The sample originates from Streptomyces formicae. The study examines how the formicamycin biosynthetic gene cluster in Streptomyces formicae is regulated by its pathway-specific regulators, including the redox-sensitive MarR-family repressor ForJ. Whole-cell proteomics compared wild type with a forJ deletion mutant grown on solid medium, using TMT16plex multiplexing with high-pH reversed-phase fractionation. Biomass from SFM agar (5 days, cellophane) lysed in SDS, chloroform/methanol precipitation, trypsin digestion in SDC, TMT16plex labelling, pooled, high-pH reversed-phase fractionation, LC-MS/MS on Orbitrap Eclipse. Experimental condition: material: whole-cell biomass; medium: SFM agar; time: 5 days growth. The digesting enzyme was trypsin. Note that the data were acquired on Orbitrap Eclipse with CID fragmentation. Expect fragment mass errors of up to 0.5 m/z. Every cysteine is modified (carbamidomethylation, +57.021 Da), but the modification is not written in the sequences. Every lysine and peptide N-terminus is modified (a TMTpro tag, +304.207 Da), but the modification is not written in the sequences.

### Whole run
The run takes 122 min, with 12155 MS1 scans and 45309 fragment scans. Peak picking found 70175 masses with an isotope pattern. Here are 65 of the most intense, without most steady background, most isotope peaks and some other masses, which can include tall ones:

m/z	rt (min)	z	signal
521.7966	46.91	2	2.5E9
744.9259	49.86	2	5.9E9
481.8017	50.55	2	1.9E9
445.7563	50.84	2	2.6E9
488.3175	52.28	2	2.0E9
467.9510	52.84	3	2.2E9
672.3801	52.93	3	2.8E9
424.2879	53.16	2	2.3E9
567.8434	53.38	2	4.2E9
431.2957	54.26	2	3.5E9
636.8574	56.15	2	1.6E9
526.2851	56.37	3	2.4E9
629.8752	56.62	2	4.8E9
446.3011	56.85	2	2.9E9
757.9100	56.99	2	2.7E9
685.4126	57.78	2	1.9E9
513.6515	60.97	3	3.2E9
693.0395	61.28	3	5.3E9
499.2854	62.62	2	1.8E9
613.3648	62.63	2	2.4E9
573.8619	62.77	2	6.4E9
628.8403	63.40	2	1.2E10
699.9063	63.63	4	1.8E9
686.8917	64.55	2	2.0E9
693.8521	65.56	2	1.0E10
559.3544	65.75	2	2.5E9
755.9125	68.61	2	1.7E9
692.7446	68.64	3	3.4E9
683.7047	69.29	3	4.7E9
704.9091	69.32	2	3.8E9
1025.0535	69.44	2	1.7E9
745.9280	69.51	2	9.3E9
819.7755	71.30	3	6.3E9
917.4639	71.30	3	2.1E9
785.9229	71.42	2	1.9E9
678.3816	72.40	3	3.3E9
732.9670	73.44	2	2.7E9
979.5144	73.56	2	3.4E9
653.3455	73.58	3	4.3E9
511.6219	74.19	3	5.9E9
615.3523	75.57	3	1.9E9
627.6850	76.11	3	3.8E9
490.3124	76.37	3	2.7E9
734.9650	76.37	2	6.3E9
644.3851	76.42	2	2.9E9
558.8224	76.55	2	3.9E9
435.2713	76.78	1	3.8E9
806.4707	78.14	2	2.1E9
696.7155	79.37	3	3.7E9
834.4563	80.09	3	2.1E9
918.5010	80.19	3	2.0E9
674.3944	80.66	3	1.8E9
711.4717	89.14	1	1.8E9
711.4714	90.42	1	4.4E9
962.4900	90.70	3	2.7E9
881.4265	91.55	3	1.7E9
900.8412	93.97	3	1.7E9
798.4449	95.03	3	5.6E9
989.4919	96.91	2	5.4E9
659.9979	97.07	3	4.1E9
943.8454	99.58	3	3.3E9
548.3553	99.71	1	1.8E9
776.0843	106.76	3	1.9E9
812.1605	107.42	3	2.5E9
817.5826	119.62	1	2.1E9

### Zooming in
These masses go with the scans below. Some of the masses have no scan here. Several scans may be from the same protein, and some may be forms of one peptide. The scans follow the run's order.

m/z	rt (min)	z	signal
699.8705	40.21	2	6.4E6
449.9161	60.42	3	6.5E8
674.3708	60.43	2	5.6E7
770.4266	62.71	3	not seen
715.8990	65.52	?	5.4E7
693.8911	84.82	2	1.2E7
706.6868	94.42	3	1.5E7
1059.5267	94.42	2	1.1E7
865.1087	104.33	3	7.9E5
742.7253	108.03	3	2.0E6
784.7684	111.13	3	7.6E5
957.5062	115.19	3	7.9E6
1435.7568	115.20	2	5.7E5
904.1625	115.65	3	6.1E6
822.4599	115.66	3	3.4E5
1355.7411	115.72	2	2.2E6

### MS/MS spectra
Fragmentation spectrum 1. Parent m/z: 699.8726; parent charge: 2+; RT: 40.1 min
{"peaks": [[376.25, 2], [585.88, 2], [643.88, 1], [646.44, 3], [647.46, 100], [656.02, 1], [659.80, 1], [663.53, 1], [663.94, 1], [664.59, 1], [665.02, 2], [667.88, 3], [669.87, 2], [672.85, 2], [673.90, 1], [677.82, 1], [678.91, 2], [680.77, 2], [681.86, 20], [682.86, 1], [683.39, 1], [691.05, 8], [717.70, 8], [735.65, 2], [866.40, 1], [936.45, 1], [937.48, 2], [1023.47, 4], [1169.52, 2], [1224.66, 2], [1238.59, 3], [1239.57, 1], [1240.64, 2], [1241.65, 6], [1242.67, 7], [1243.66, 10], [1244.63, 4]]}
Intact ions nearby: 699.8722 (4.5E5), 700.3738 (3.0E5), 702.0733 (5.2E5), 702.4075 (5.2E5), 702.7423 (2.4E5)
Call: ASGCSVATVSR (probable)
Ion assignments: 691.05 [prec-H2O^2+] | 866.40 [b6] | 937.48 [b7] | 1023.47 [y10] | 1224.66 [b10]

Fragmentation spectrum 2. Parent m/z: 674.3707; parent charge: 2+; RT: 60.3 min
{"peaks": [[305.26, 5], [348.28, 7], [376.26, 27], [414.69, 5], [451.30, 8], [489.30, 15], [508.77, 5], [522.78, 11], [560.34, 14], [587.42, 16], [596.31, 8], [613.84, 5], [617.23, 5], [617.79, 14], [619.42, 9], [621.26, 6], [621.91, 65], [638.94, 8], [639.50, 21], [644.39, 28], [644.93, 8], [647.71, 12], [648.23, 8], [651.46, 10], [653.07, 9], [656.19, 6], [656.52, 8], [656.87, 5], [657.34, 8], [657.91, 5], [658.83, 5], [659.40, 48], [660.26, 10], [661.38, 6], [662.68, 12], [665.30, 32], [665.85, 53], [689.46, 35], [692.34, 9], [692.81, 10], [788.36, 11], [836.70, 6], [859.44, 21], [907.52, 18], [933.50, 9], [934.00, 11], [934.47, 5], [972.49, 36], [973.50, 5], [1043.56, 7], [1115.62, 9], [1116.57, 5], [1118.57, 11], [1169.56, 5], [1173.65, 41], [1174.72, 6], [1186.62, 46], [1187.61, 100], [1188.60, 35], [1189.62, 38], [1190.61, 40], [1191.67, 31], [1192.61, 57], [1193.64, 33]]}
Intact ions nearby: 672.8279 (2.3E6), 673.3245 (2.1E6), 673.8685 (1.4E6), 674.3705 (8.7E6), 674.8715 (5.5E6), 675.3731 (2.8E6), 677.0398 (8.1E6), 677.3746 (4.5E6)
Call: ALAEFAHER (confident)
Ion assignments: 348.28 [a1] | 376.26 [b1] | 489.30 [b2] | 522.78 [b7^2+] | 560.34 [b3] | 587.42 [b8^2+] | 659.40 [y5] | 660.26 [y5 13C] | 665.85 [prec-H2O^2+] | 689.46 [b4] | 788.36 [y6] | 859.44 [y7] | 907.52 [b6] | 972.49 [y8] | 973.50 [y8 13C] | 1173.65 [b8] | 1174.72 [b8 13C]

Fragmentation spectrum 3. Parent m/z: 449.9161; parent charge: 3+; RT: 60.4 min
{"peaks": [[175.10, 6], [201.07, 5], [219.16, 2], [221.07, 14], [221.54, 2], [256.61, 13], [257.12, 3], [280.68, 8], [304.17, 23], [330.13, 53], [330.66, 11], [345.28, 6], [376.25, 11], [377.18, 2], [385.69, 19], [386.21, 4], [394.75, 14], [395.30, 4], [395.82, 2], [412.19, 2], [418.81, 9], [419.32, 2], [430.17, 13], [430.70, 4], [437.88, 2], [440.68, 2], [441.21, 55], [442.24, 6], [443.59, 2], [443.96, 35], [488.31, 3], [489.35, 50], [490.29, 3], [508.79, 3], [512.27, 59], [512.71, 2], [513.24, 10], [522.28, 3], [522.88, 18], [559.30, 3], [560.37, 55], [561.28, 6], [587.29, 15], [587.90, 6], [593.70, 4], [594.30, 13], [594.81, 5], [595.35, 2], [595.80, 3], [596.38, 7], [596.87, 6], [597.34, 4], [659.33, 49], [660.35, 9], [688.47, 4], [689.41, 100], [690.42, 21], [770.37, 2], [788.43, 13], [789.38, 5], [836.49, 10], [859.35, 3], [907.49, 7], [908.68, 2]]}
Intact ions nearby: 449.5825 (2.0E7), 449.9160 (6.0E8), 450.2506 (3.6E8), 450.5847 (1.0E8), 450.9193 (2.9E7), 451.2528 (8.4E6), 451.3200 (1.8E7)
The same neutral mass as scan 2, in a different charge state and at about the same time. The peaks in common include scan 2's b3, b4, b6, b7^2+, b8^2+, y5, y6 and y7.
Call: ALAEFAHER (confident)
Ion assignments: 175.10 [y1] | 221.07 [y3^2+] | 256.61 [y4^2+] | 304.17 [y2] | 330.13 [y5^2+] | 345.28 [b4^2+] | 376.25 [b1] | 377.18 [b1 13C] | 385.69 [y6-H2O^2+] | 394.75 [y6^2+] | 418.81 [b5^2+] | 430.17 [y7^2+] | 441.21 [y3] | 442.24 [y3 13C] | 443.96 [prec-H2O^3+] | 489.35 [b2] | 490.29 [b2 13C] | 512.27 [y4] | 522.88 [b7^2+] | 560.37 [b3] | 561.28 [b3 13C] | 587.29 [b8^2+] | 659.33 [y5] | 660.35 [y5 13C] | 689.41 [b4] | 690.42 [b4 13C] | 770.37 [y6-H2O] | 788.43 [y6] | 789.38 [y6 13C] | 836.49 [b5] | 859.35 [y7] | 907.49 [b6] | 908.68 [b6 13C]

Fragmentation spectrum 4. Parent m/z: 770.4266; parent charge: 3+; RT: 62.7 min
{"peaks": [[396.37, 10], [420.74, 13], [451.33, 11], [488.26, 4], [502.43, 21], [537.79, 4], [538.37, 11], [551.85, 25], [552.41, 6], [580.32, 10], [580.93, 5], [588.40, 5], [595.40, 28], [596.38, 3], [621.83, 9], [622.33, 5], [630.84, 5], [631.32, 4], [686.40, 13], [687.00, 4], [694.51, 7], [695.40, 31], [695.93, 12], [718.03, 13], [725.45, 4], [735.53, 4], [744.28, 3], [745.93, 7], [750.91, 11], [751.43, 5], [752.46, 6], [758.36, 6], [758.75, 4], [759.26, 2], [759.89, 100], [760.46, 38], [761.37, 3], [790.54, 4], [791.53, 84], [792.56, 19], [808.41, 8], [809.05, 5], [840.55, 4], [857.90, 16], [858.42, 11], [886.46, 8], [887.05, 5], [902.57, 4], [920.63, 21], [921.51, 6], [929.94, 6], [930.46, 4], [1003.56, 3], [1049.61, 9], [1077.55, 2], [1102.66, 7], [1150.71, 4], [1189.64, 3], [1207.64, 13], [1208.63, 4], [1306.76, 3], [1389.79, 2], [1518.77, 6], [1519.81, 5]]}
Call: AIVHDYVGTEEPVGSK (confident)
Ion assignments: 396.37 [y5^2+] | 420.74 [b5^2+] | 451.33 [y1] | 502.43 [b6^2+] | 538.37 [y2] | 551.85 [b7^2+] | 580.32 [b8^2+] | 588.40 [b3] | 595.40 [y3] | 596.38 [y3 13C] | 621.83 [b9-H2O^2+] | 630.84 [b9^2+] | 686.40 [b10-H2O^2+] | 694.51 [y4] | 695.40 [b10^2+] | 725.45 [b4] | 735.53 [y11^2+] | 750.91 [b11-H2O^2+] | 759.89 [b11^2+] | 791.53 [y5] | 792.56 [y5 13C] | 808.41 [b12^2+] | 840.55 [b5] | 857.90 [b13^2+] | 886.46 [b14^2+] | 920.63 [y6] | 921.51 [y6 13C] | 929.94 [b15^2+] | 1003.56 [b6] | 1049.61 [y7] | 1102.66 [b7] | 1150.71 [y8] | 1189.64 [y9-H2O] | 1207.64 [y9] | 1208.63 [y9 13C] | 1306.76 [y10] | 1389.79 [b10] | 1518.77 [b11] | 1519.81 [b11 13C]

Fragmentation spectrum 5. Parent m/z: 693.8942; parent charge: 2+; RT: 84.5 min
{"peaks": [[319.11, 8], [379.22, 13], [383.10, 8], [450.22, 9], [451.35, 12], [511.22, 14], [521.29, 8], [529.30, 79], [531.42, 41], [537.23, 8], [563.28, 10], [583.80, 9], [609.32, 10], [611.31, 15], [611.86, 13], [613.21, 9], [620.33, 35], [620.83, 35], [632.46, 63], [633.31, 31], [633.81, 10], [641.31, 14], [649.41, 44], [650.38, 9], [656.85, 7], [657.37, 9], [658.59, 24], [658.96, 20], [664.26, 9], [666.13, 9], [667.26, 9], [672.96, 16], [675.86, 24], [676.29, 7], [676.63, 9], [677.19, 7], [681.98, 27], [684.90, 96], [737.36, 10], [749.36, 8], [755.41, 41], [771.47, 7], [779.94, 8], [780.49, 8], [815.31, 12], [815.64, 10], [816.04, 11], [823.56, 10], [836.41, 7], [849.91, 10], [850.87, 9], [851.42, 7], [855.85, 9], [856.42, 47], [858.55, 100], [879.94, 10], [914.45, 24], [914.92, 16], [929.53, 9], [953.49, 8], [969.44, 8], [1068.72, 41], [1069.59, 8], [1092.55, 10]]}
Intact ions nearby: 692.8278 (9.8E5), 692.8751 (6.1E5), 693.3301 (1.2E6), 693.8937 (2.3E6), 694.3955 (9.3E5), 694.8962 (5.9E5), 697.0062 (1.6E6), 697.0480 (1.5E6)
Call: LLTPEPLGDGA (confident)
Ion assignments: 319.11 [y4] | 529.30 [y6] | 531.42 [b2] | 632.46 [b3] | 633.31 [b3 13C] | 684.90 [prec-H2O^2+] | 737.36 [y8-H2O] | 755.41 [y8] | 856.42 [y9] | 858.55 [b5] | 969.44 [y10] | 1068.72 [b7] | 1069.59 [b7 13C]

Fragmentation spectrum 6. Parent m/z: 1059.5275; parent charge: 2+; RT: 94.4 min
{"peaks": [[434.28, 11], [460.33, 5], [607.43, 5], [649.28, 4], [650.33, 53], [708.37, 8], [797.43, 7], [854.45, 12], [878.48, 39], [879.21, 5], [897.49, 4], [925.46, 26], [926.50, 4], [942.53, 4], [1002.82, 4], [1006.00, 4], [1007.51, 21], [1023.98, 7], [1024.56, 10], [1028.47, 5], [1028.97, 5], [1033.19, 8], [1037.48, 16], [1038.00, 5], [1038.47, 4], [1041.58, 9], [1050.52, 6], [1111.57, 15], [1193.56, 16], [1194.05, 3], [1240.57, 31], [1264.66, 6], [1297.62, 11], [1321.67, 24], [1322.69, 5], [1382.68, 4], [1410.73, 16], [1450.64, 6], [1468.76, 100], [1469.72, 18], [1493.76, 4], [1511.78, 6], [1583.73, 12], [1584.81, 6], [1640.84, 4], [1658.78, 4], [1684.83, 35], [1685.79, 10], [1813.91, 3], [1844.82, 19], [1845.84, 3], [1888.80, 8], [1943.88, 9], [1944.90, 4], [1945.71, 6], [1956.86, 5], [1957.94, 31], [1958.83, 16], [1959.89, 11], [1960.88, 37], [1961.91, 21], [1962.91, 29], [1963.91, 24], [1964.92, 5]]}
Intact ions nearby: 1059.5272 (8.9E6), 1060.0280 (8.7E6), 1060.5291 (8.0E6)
Call: ETDFGAWEGLTFGEVR (confident)
Ion assignments: 434.28 [b1] | 460.33 [y4] | 607.43 [y5] | 650.33 [b3] | 708.37 [y6] | 797.43 [b4] | 854.45 [b5] | 878.48 [y8] | 897.49 [a6] | 925.46 [b6] | 926.50 [b6 13C] | 1007.51 [y9] | 1050.52 [prec-H2O^2+] | 1111.57 [b7] | 1193.56 [y10] | 1240.57 [b8] | 1264.66 [y11] | 1297.62 [b9] | 1321.67 [y12] | 1322.69 [y12 13C] | 1382.68 [a10] | 1410.73 [b10] | 1450.64 [y13-H2O] | 1468.76 [y13] | 1469.72 [y13 13C] | 1493.76 [b11-H2O] | 1511.78 [b11] | 1583.73 [y14] | 1584.81 [y14 13C] | 1640.84 [b12-H2O] | 1658.78 [b12] | 1684.83 [y15] | 1685.79 [y15 13C] | 1844.82 [b14] | 1845.84 [b14 13C] | 1943.88 [b15] | 1944.90 [b15 13C]

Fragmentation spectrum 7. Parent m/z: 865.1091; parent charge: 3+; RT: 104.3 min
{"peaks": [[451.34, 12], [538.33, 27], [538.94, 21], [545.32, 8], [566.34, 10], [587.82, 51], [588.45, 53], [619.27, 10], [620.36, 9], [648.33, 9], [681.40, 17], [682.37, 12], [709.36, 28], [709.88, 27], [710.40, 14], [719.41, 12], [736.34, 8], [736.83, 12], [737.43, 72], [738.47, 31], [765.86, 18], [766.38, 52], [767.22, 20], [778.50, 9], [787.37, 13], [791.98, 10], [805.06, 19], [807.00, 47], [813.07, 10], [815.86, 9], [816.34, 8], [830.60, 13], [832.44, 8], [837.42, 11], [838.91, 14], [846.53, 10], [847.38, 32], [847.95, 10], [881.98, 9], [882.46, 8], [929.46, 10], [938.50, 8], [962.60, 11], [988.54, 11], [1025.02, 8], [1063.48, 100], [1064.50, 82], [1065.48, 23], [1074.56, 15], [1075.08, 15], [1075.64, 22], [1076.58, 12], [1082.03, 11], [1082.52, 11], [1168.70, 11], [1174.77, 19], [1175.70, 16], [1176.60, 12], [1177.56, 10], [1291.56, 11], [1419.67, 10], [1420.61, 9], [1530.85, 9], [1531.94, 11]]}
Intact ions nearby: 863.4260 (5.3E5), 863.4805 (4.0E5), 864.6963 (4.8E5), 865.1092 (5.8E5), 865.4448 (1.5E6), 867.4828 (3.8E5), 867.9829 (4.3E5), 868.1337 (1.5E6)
Call: FADVPQLVQDLPEAFEAEDR (confident)
Ion assignments: 587.82 [b8^2+] | 619.27 [y5] | 709.36 [b10^2+] | 719.41 [b4-H2O] | 737.43 [b4] | 738.47 [b4 13C] | 765.86 [b11^2+] | 766.38 [y6] | 767.22 [y6 13C] | 837.42 [y7] | 962.60 [b6] | 1063.48 [y9] | 1064.50 [y9 13C] | 1075.64 [b7] | 1076.58 [b7 13C] | 1174.77 [b8] | 1175.70 [b8 13C] | 1291.56 [y11] | 1419.67 [y12] | 1420.61 [y12 13C] | 1530.85 [b11]

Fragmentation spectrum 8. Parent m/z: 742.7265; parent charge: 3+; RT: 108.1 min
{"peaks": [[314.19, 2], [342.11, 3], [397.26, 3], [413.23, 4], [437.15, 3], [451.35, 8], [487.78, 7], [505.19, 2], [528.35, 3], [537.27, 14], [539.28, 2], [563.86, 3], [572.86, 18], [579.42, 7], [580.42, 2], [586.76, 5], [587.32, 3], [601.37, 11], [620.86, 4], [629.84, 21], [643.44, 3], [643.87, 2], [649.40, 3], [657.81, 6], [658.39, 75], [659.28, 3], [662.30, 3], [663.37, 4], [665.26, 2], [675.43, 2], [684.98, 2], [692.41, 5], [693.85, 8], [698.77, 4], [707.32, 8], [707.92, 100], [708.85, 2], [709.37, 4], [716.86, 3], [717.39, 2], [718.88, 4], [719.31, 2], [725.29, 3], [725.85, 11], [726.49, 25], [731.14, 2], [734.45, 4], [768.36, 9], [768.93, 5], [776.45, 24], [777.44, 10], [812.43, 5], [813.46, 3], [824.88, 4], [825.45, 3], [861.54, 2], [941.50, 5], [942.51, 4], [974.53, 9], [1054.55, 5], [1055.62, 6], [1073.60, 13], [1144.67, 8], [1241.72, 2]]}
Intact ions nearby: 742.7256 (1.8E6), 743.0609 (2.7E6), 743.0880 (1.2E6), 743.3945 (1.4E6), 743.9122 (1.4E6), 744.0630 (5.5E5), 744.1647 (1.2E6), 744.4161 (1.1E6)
Call: DGGELPLDALEFFTELR (probable)
Ion assignments: 620.86 [y10^2+] | 643.44 [b10^2+] | 663.37 [b4] | 665.26 [y5] | 707.92 [b11^2+] | 725.85 [y12^2+] | 776.45 [b5] | 777.44 [b5 13C] | 812.43 [y6] | 813.46 [y6 13C] | 941.50 [y7] | 1054.55 [y8]

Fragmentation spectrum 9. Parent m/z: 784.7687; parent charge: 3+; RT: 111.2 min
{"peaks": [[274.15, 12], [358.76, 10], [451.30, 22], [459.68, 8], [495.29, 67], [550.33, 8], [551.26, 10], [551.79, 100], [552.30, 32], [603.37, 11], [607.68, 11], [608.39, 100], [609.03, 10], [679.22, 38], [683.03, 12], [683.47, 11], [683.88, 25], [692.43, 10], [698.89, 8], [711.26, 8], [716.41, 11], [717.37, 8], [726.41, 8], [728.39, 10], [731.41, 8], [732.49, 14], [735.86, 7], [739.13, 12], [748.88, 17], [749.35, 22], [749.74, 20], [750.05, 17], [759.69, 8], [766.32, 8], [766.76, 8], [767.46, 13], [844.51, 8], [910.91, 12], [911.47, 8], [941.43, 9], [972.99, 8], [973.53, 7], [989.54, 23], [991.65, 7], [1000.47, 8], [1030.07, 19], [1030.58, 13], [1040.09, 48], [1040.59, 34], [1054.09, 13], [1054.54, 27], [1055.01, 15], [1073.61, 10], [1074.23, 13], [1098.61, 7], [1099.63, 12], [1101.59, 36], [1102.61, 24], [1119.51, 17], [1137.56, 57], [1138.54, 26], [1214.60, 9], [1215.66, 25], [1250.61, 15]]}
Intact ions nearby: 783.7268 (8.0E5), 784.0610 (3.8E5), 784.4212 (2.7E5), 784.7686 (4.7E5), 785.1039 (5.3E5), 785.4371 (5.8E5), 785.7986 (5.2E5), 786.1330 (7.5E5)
Call: GALGLSDAILPVYLEEISST (probable)
Ion assignments: 495.29 [b8^2+] | 551.79 [b9^2+] | 603.37 [b4] | 608.39 [b10^2+] | 716.41 [b5] | 766.32 [y14-H2O^2+] | 844.51 [b14^2+] | 941.43 [y8] | 973.53 [b16^2+] | 989.54 [b8] | 1030.07 [b17^2+] | 1040.59 [y9] | 1073.61 [b18^2+] | 1119.51 [y10-H2O] | 1137.56 [y10] | 1138.54 [y10 13C] | 1215.66 [b10] | 1250.61 [y11]

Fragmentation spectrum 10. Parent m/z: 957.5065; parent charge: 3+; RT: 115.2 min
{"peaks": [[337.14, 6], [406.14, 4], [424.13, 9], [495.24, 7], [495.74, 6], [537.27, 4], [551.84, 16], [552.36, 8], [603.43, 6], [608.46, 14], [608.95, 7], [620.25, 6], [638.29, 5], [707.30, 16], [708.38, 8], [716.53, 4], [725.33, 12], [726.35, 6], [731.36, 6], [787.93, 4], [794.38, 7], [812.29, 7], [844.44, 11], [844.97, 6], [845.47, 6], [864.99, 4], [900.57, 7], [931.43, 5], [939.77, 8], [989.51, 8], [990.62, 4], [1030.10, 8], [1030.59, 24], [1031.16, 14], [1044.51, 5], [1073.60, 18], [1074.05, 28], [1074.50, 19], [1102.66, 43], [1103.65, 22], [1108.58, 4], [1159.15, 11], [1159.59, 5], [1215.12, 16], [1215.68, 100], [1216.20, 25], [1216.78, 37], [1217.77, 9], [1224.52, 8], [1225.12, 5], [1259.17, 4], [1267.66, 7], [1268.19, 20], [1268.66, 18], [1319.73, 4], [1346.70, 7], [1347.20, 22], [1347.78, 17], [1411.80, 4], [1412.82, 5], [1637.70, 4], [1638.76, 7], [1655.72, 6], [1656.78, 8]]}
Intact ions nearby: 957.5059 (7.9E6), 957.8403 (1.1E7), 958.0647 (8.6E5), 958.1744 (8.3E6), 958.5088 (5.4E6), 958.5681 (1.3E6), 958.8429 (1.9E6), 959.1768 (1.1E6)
Relative to scan 9, the neutral mass is about 518.21 Da heavier. The peaks in common include that scan's b5, b8, b9^2+, b10, b10^2+, b14^2+, b17^2+ and b18^2+. Shifted by that mass: that scan's y10 to 1655.72 (y15 here).
Call: GALGLSDAILPVYLEEISSTLSGTC (confident)
Ion assignments: 337.14 [y3] | 406.14 [y4-H2O] | 424.13 [y4] | 537.27 [y5] | 551.84 [b9^2+] | 603.43 [b4] | 608.46 [b10^2+] | 620.25 [y6-H2O] | 638.29 [y6] | 707.30 [y7-H2O] | 708.38 [y7-H2O 13C] | 716.53 [b5] | 725.33 [y7] | 726.35 [y7 13C] | 787.93 [b13^2+] | 794.38 [y8-H2O] | 812.29 [y8] | 844.44 [b14^2+] | 989.51 [b8] | 990.62 [b8 13C] | 1030.10 [b17^2+] | 1074.05 [b18^2+] | 1102.66 [b9] | 1103.65 [b9 13C] | 1215.12 [b21-H2O^2+] | 1215.68 [b10] | 1224.52 [b21^2+] | 1268.19 [b22^2+] | 1347.20 [b24^2+] | 1411.80 [b12] | 1655.72 [y15]

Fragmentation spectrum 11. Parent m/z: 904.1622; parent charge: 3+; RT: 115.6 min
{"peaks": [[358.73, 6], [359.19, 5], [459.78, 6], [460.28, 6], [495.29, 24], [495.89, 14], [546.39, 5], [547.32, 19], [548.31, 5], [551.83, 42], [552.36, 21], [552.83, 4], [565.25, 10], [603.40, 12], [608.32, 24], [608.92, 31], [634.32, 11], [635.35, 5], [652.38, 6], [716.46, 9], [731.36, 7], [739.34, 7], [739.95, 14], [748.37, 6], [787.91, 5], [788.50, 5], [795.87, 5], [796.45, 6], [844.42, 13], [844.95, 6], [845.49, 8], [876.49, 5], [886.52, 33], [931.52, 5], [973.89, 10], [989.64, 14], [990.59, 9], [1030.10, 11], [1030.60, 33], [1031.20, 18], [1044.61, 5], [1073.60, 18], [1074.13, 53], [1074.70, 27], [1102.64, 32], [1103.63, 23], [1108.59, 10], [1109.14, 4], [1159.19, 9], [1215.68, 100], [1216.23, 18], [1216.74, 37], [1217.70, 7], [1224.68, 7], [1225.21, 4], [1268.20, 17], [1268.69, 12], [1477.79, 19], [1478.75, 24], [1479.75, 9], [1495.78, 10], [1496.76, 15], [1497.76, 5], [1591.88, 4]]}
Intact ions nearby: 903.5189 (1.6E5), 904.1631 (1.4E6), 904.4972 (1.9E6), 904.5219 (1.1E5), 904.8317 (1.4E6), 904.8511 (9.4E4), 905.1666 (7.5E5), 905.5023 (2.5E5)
Compared with scan 10, the neutral mass is about 160.03 Da lighter. Recurring here: scan 10's b9, b9^2+, b10, b10^2+, b13^2+, b14^2+, b17^2+ and b18^2+. Shifted by that mass: scan 10's y7 to 565.25 (y6 here), y8 to 652.38 (y7 here), y15 to 1495.78 (y14 here).
Call: GALGLSDAILPVYLEEISSTLSGT (probable)
Ion assignments: 359.19 [y4-H2O] | 460.28 [y5-H2O] | 495.29 [b8^2+] | 546.39 [b3] | 547.32 [y6-H2O] | 548.31 [y6-H2O 13C] | 551.83 [b9^2+] | 565.25 [y6] | 603.40 [b4] | 608.32 [b10^2+] | 634.32 [y7-H2O] | 635.35 [y7-H2O 13C] | 652.38 [y7] | 716.46 [b5] | 787.91 [b13^2+] | 844.42 [b14^2+] | 876.49 [y9-H2O] | 973.89 [b16^2+] | 989.64 [b8] | 990.59 [b8 13C] | 1030.10 [b17^2+] | 1073.60 [b18^2+] | 1102.64 [b9] | 1103.63 [b9 13C] | 1215.68 [b10] | 1477.79 [y14-H2O] | 1495.78 [y14]

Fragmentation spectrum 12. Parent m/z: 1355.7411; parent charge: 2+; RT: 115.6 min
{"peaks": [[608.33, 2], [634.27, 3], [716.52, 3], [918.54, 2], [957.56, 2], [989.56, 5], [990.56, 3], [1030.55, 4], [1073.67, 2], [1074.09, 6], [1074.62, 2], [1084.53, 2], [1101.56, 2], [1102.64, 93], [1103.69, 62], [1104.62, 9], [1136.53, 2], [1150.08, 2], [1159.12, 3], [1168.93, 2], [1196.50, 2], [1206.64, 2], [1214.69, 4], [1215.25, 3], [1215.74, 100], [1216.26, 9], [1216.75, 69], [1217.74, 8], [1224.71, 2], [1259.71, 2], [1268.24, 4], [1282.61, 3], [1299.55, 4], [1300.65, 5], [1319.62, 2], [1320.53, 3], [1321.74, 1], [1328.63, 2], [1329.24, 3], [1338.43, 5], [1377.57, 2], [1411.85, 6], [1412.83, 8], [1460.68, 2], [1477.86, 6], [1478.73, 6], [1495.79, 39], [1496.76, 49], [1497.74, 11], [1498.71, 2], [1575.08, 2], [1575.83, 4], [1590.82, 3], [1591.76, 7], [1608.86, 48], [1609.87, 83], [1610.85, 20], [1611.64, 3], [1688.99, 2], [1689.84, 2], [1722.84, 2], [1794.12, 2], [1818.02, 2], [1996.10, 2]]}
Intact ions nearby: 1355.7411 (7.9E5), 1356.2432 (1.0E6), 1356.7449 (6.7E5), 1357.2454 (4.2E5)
Same neutral mass as scan 11, at another charge and at about the same time. Shared peaks include that scan's b5, b8, b9, b10 and y14.
Call: GALGLSDAILPVYLEEISSTLSGT (probable)
Ion assignments: 634.27 [y7-H2O] | 716.52 [b5] | 918.54 [b7] | 989.56 [b8] | 990.56 [b8 13C] | 1102.64 [b9] | 1103.69 [b9 13C] | 1136.53 [y11] | 1215.74 [b10] | 1299.55 [y12] | 1411.85 [b12] | 1477.86 [y14-H2O] | 1478.73 [y14-H2O 13C] | 1495.79 [y14] | 1575.08 [b13] | 1590.82 [y15-H2O] | 1608.86 [y15]

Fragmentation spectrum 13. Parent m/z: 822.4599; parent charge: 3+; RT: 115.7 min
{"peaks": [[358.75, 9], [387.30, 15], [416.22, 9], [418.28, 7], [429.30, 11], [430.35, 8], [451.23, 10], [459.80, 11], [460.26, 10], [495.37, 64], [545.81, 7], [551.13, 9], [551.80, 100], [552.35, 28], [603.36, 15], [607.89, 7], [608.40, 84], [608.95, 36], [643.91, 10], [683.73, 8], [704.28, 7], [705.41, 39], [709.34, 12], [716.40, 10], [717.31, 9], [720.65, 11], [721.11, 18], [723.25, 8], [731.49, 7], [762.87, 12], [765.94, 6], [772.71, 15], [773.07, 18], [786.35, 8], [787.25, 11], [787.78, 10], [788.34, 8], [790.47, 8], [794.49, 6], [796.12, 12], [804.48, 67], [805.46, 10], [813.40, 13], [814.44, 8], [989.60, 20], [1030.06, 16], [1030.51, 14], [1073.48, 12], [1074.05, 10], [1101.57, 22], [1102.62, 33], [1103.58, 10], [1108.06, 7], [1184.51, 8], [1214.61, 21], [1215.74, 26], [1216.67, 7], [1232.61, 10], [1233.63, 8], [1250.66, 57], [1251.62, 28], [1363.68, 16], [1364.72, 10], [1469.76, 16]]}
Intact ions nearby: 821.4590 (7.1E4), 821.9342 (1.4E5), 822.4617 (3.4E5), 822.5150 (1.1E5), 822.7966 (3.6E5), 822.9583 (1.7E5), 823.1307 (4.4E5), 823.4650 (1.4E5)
Against scan 9, this peptide measures about 113.07 Da heavier. Recurring here: scan 9's b5, b8, b8^2+, b9^2+, b10, b10^2+, b17^2+ and b18^2+. Shifted by that mass: that scan's y10 to 1250.66 (y11 here), y11 to 1363.68 (y12 here).
Call: GALGLSDAILPVYLEEISSTL (probable)
Ion assignments: 358.75 [b5^2+] | 459.80 [b7^2+] | 495.37 [b8^2+] | 551.80 [b9^2+] | 603.36 [b4] | 608.40 [b10^2+] | 716.40 [b5] | 989.60 [b8] | 1030.06 [b17^2+] | 1073.48 [b18^2+] | 1102.62 [b9] | 1103.58 [b9 13C] | 1108.06 [b19-H2O^2+] | 1215.74 [b10] | 1216.67 [b10 13C] | 1232.61 [y11-H2O] | 1233.63 [y11-H2O 13C] | 1250.66 [y11] | 1251.62 [y11 13C] | 1363.68 [y12] | 1364.72 [y12 13C]

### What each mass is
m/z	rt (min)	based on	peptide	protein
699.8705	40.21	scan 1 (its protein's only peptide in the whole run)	ASGCSVATVSR	Ribose operon repressor (A0A291QMZ3) (rests on one peptide)
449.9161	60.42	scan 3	ALAEFAHER	Desferrioxamine E biosynthesis protein DesD, Siderophore synthetase superfamily, group C, Siderophore synthetase component, ligase (A0A291Q8I5)
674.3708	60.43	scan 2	ALAEFAHER	Desferrioxamine E biosynthesis protein DesD, Siderophore synthetase superfamily, group C, Siderophore synthetase component, ligase (A0A291Q8I5)
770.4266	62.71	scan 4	AIVHDYVGTEEPVGSK	hrcA
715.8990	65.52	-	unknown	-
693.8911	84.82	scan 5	LLTPEPLGDGA	Desferrioxamine E biosynthesis protein DesD, Siderophore synthetase superfamily, group C, Siderophore synthetase component, ligase (A0A291Q8I5)
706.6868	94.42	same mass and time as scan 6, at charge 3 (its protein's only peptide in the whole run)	ETDFGAWEGLTFGEVR	Phosphoglycerate mutase family (A0A291Q780) (rests on one peptide)
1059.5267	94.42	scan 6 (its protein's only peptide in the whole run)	ETDFGAWEGLTFGEVR	Phosphoglycerate mutase family (A0A291Q780) (rests on one peptide)
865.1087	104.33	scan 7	FADVPQLVQDLPEAFEAEDR	hrcA
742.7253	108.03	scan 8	DGGELPLDALEFFTELR	Desferrioxamine E biosynthesis protein DesD, Siderophore synthetase superfamily, group C, Siderophore synthetase component, ligase (A0A291Q8I5) (or a close relative)
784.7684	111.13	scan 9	GALGLSDAILPVYLEEISST	Desferrioxamine E biosynthesis protein DesD, Siderophore synthetase superfamily, group C, Siderophore synthetase component, ligase (A0A291Q8I5)
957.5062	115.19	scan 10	GALGLSDAILPVYLEEISSTLSGTC	Desferrioxamine E biosynthesis protein DesD, Siderophore synthetase superfamily, group C, Siderophore synthetase component, ligase (A0A291Q8I5)
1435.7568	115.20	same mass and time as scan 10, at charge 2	GALGLSDAILPVYLEEISSTLSGTC	Desferrioxamine E biosynthesis protein DesD, Siderophore synthetase superfamily, group C, Siderophore synthetase component, ligase (A0A291Q8I5)
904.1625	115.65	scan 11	GALGLSDAILPVYLEEISSTLSGT	Desferrioxamine E biosynthesis protein DesD, Siderophore synthetase superfamily, group C, Siderophore synthetase component, ligase (A0A291Q8I5)
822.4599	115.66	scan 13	GALGLSDAILPVYLEEISSTL	Desferrioxamine E biosynthesis protein DesD, Siderophore synthetase superfamily, group C, Siderophore synthetase component, ligase (A0A291Q8I5)
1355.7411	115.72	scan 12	GALGLSDAILPVYLEEISSTLSGT	Desferrioxamine E biosynthesis protein DesD, Siderophore synthetase superfamily, group C, Siderophore synthetase component, ligase (A0A291Q8I5)

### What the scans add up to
- Scans 2, 3, 5, 8, 9, 10, 11, 12 and 13: 7 peptides of Desferrioxamine E biosynthesis protein DesD, Siderophore synthetase superfamily, group C, Siderophore synthetase component, ligase (KY5_2924, A0A291Q8I5). These scans cover residues 26-45 and 81-122 of its 588 residues. 1 of the peptides could also come from a close relative.
- Scans 4 and 7: 2 peptides of Heat-inducible transcription repressor HrcA (hrcA, A0A291Q816). These scans cover residues 12-27 and 189-208 of its 338 residues.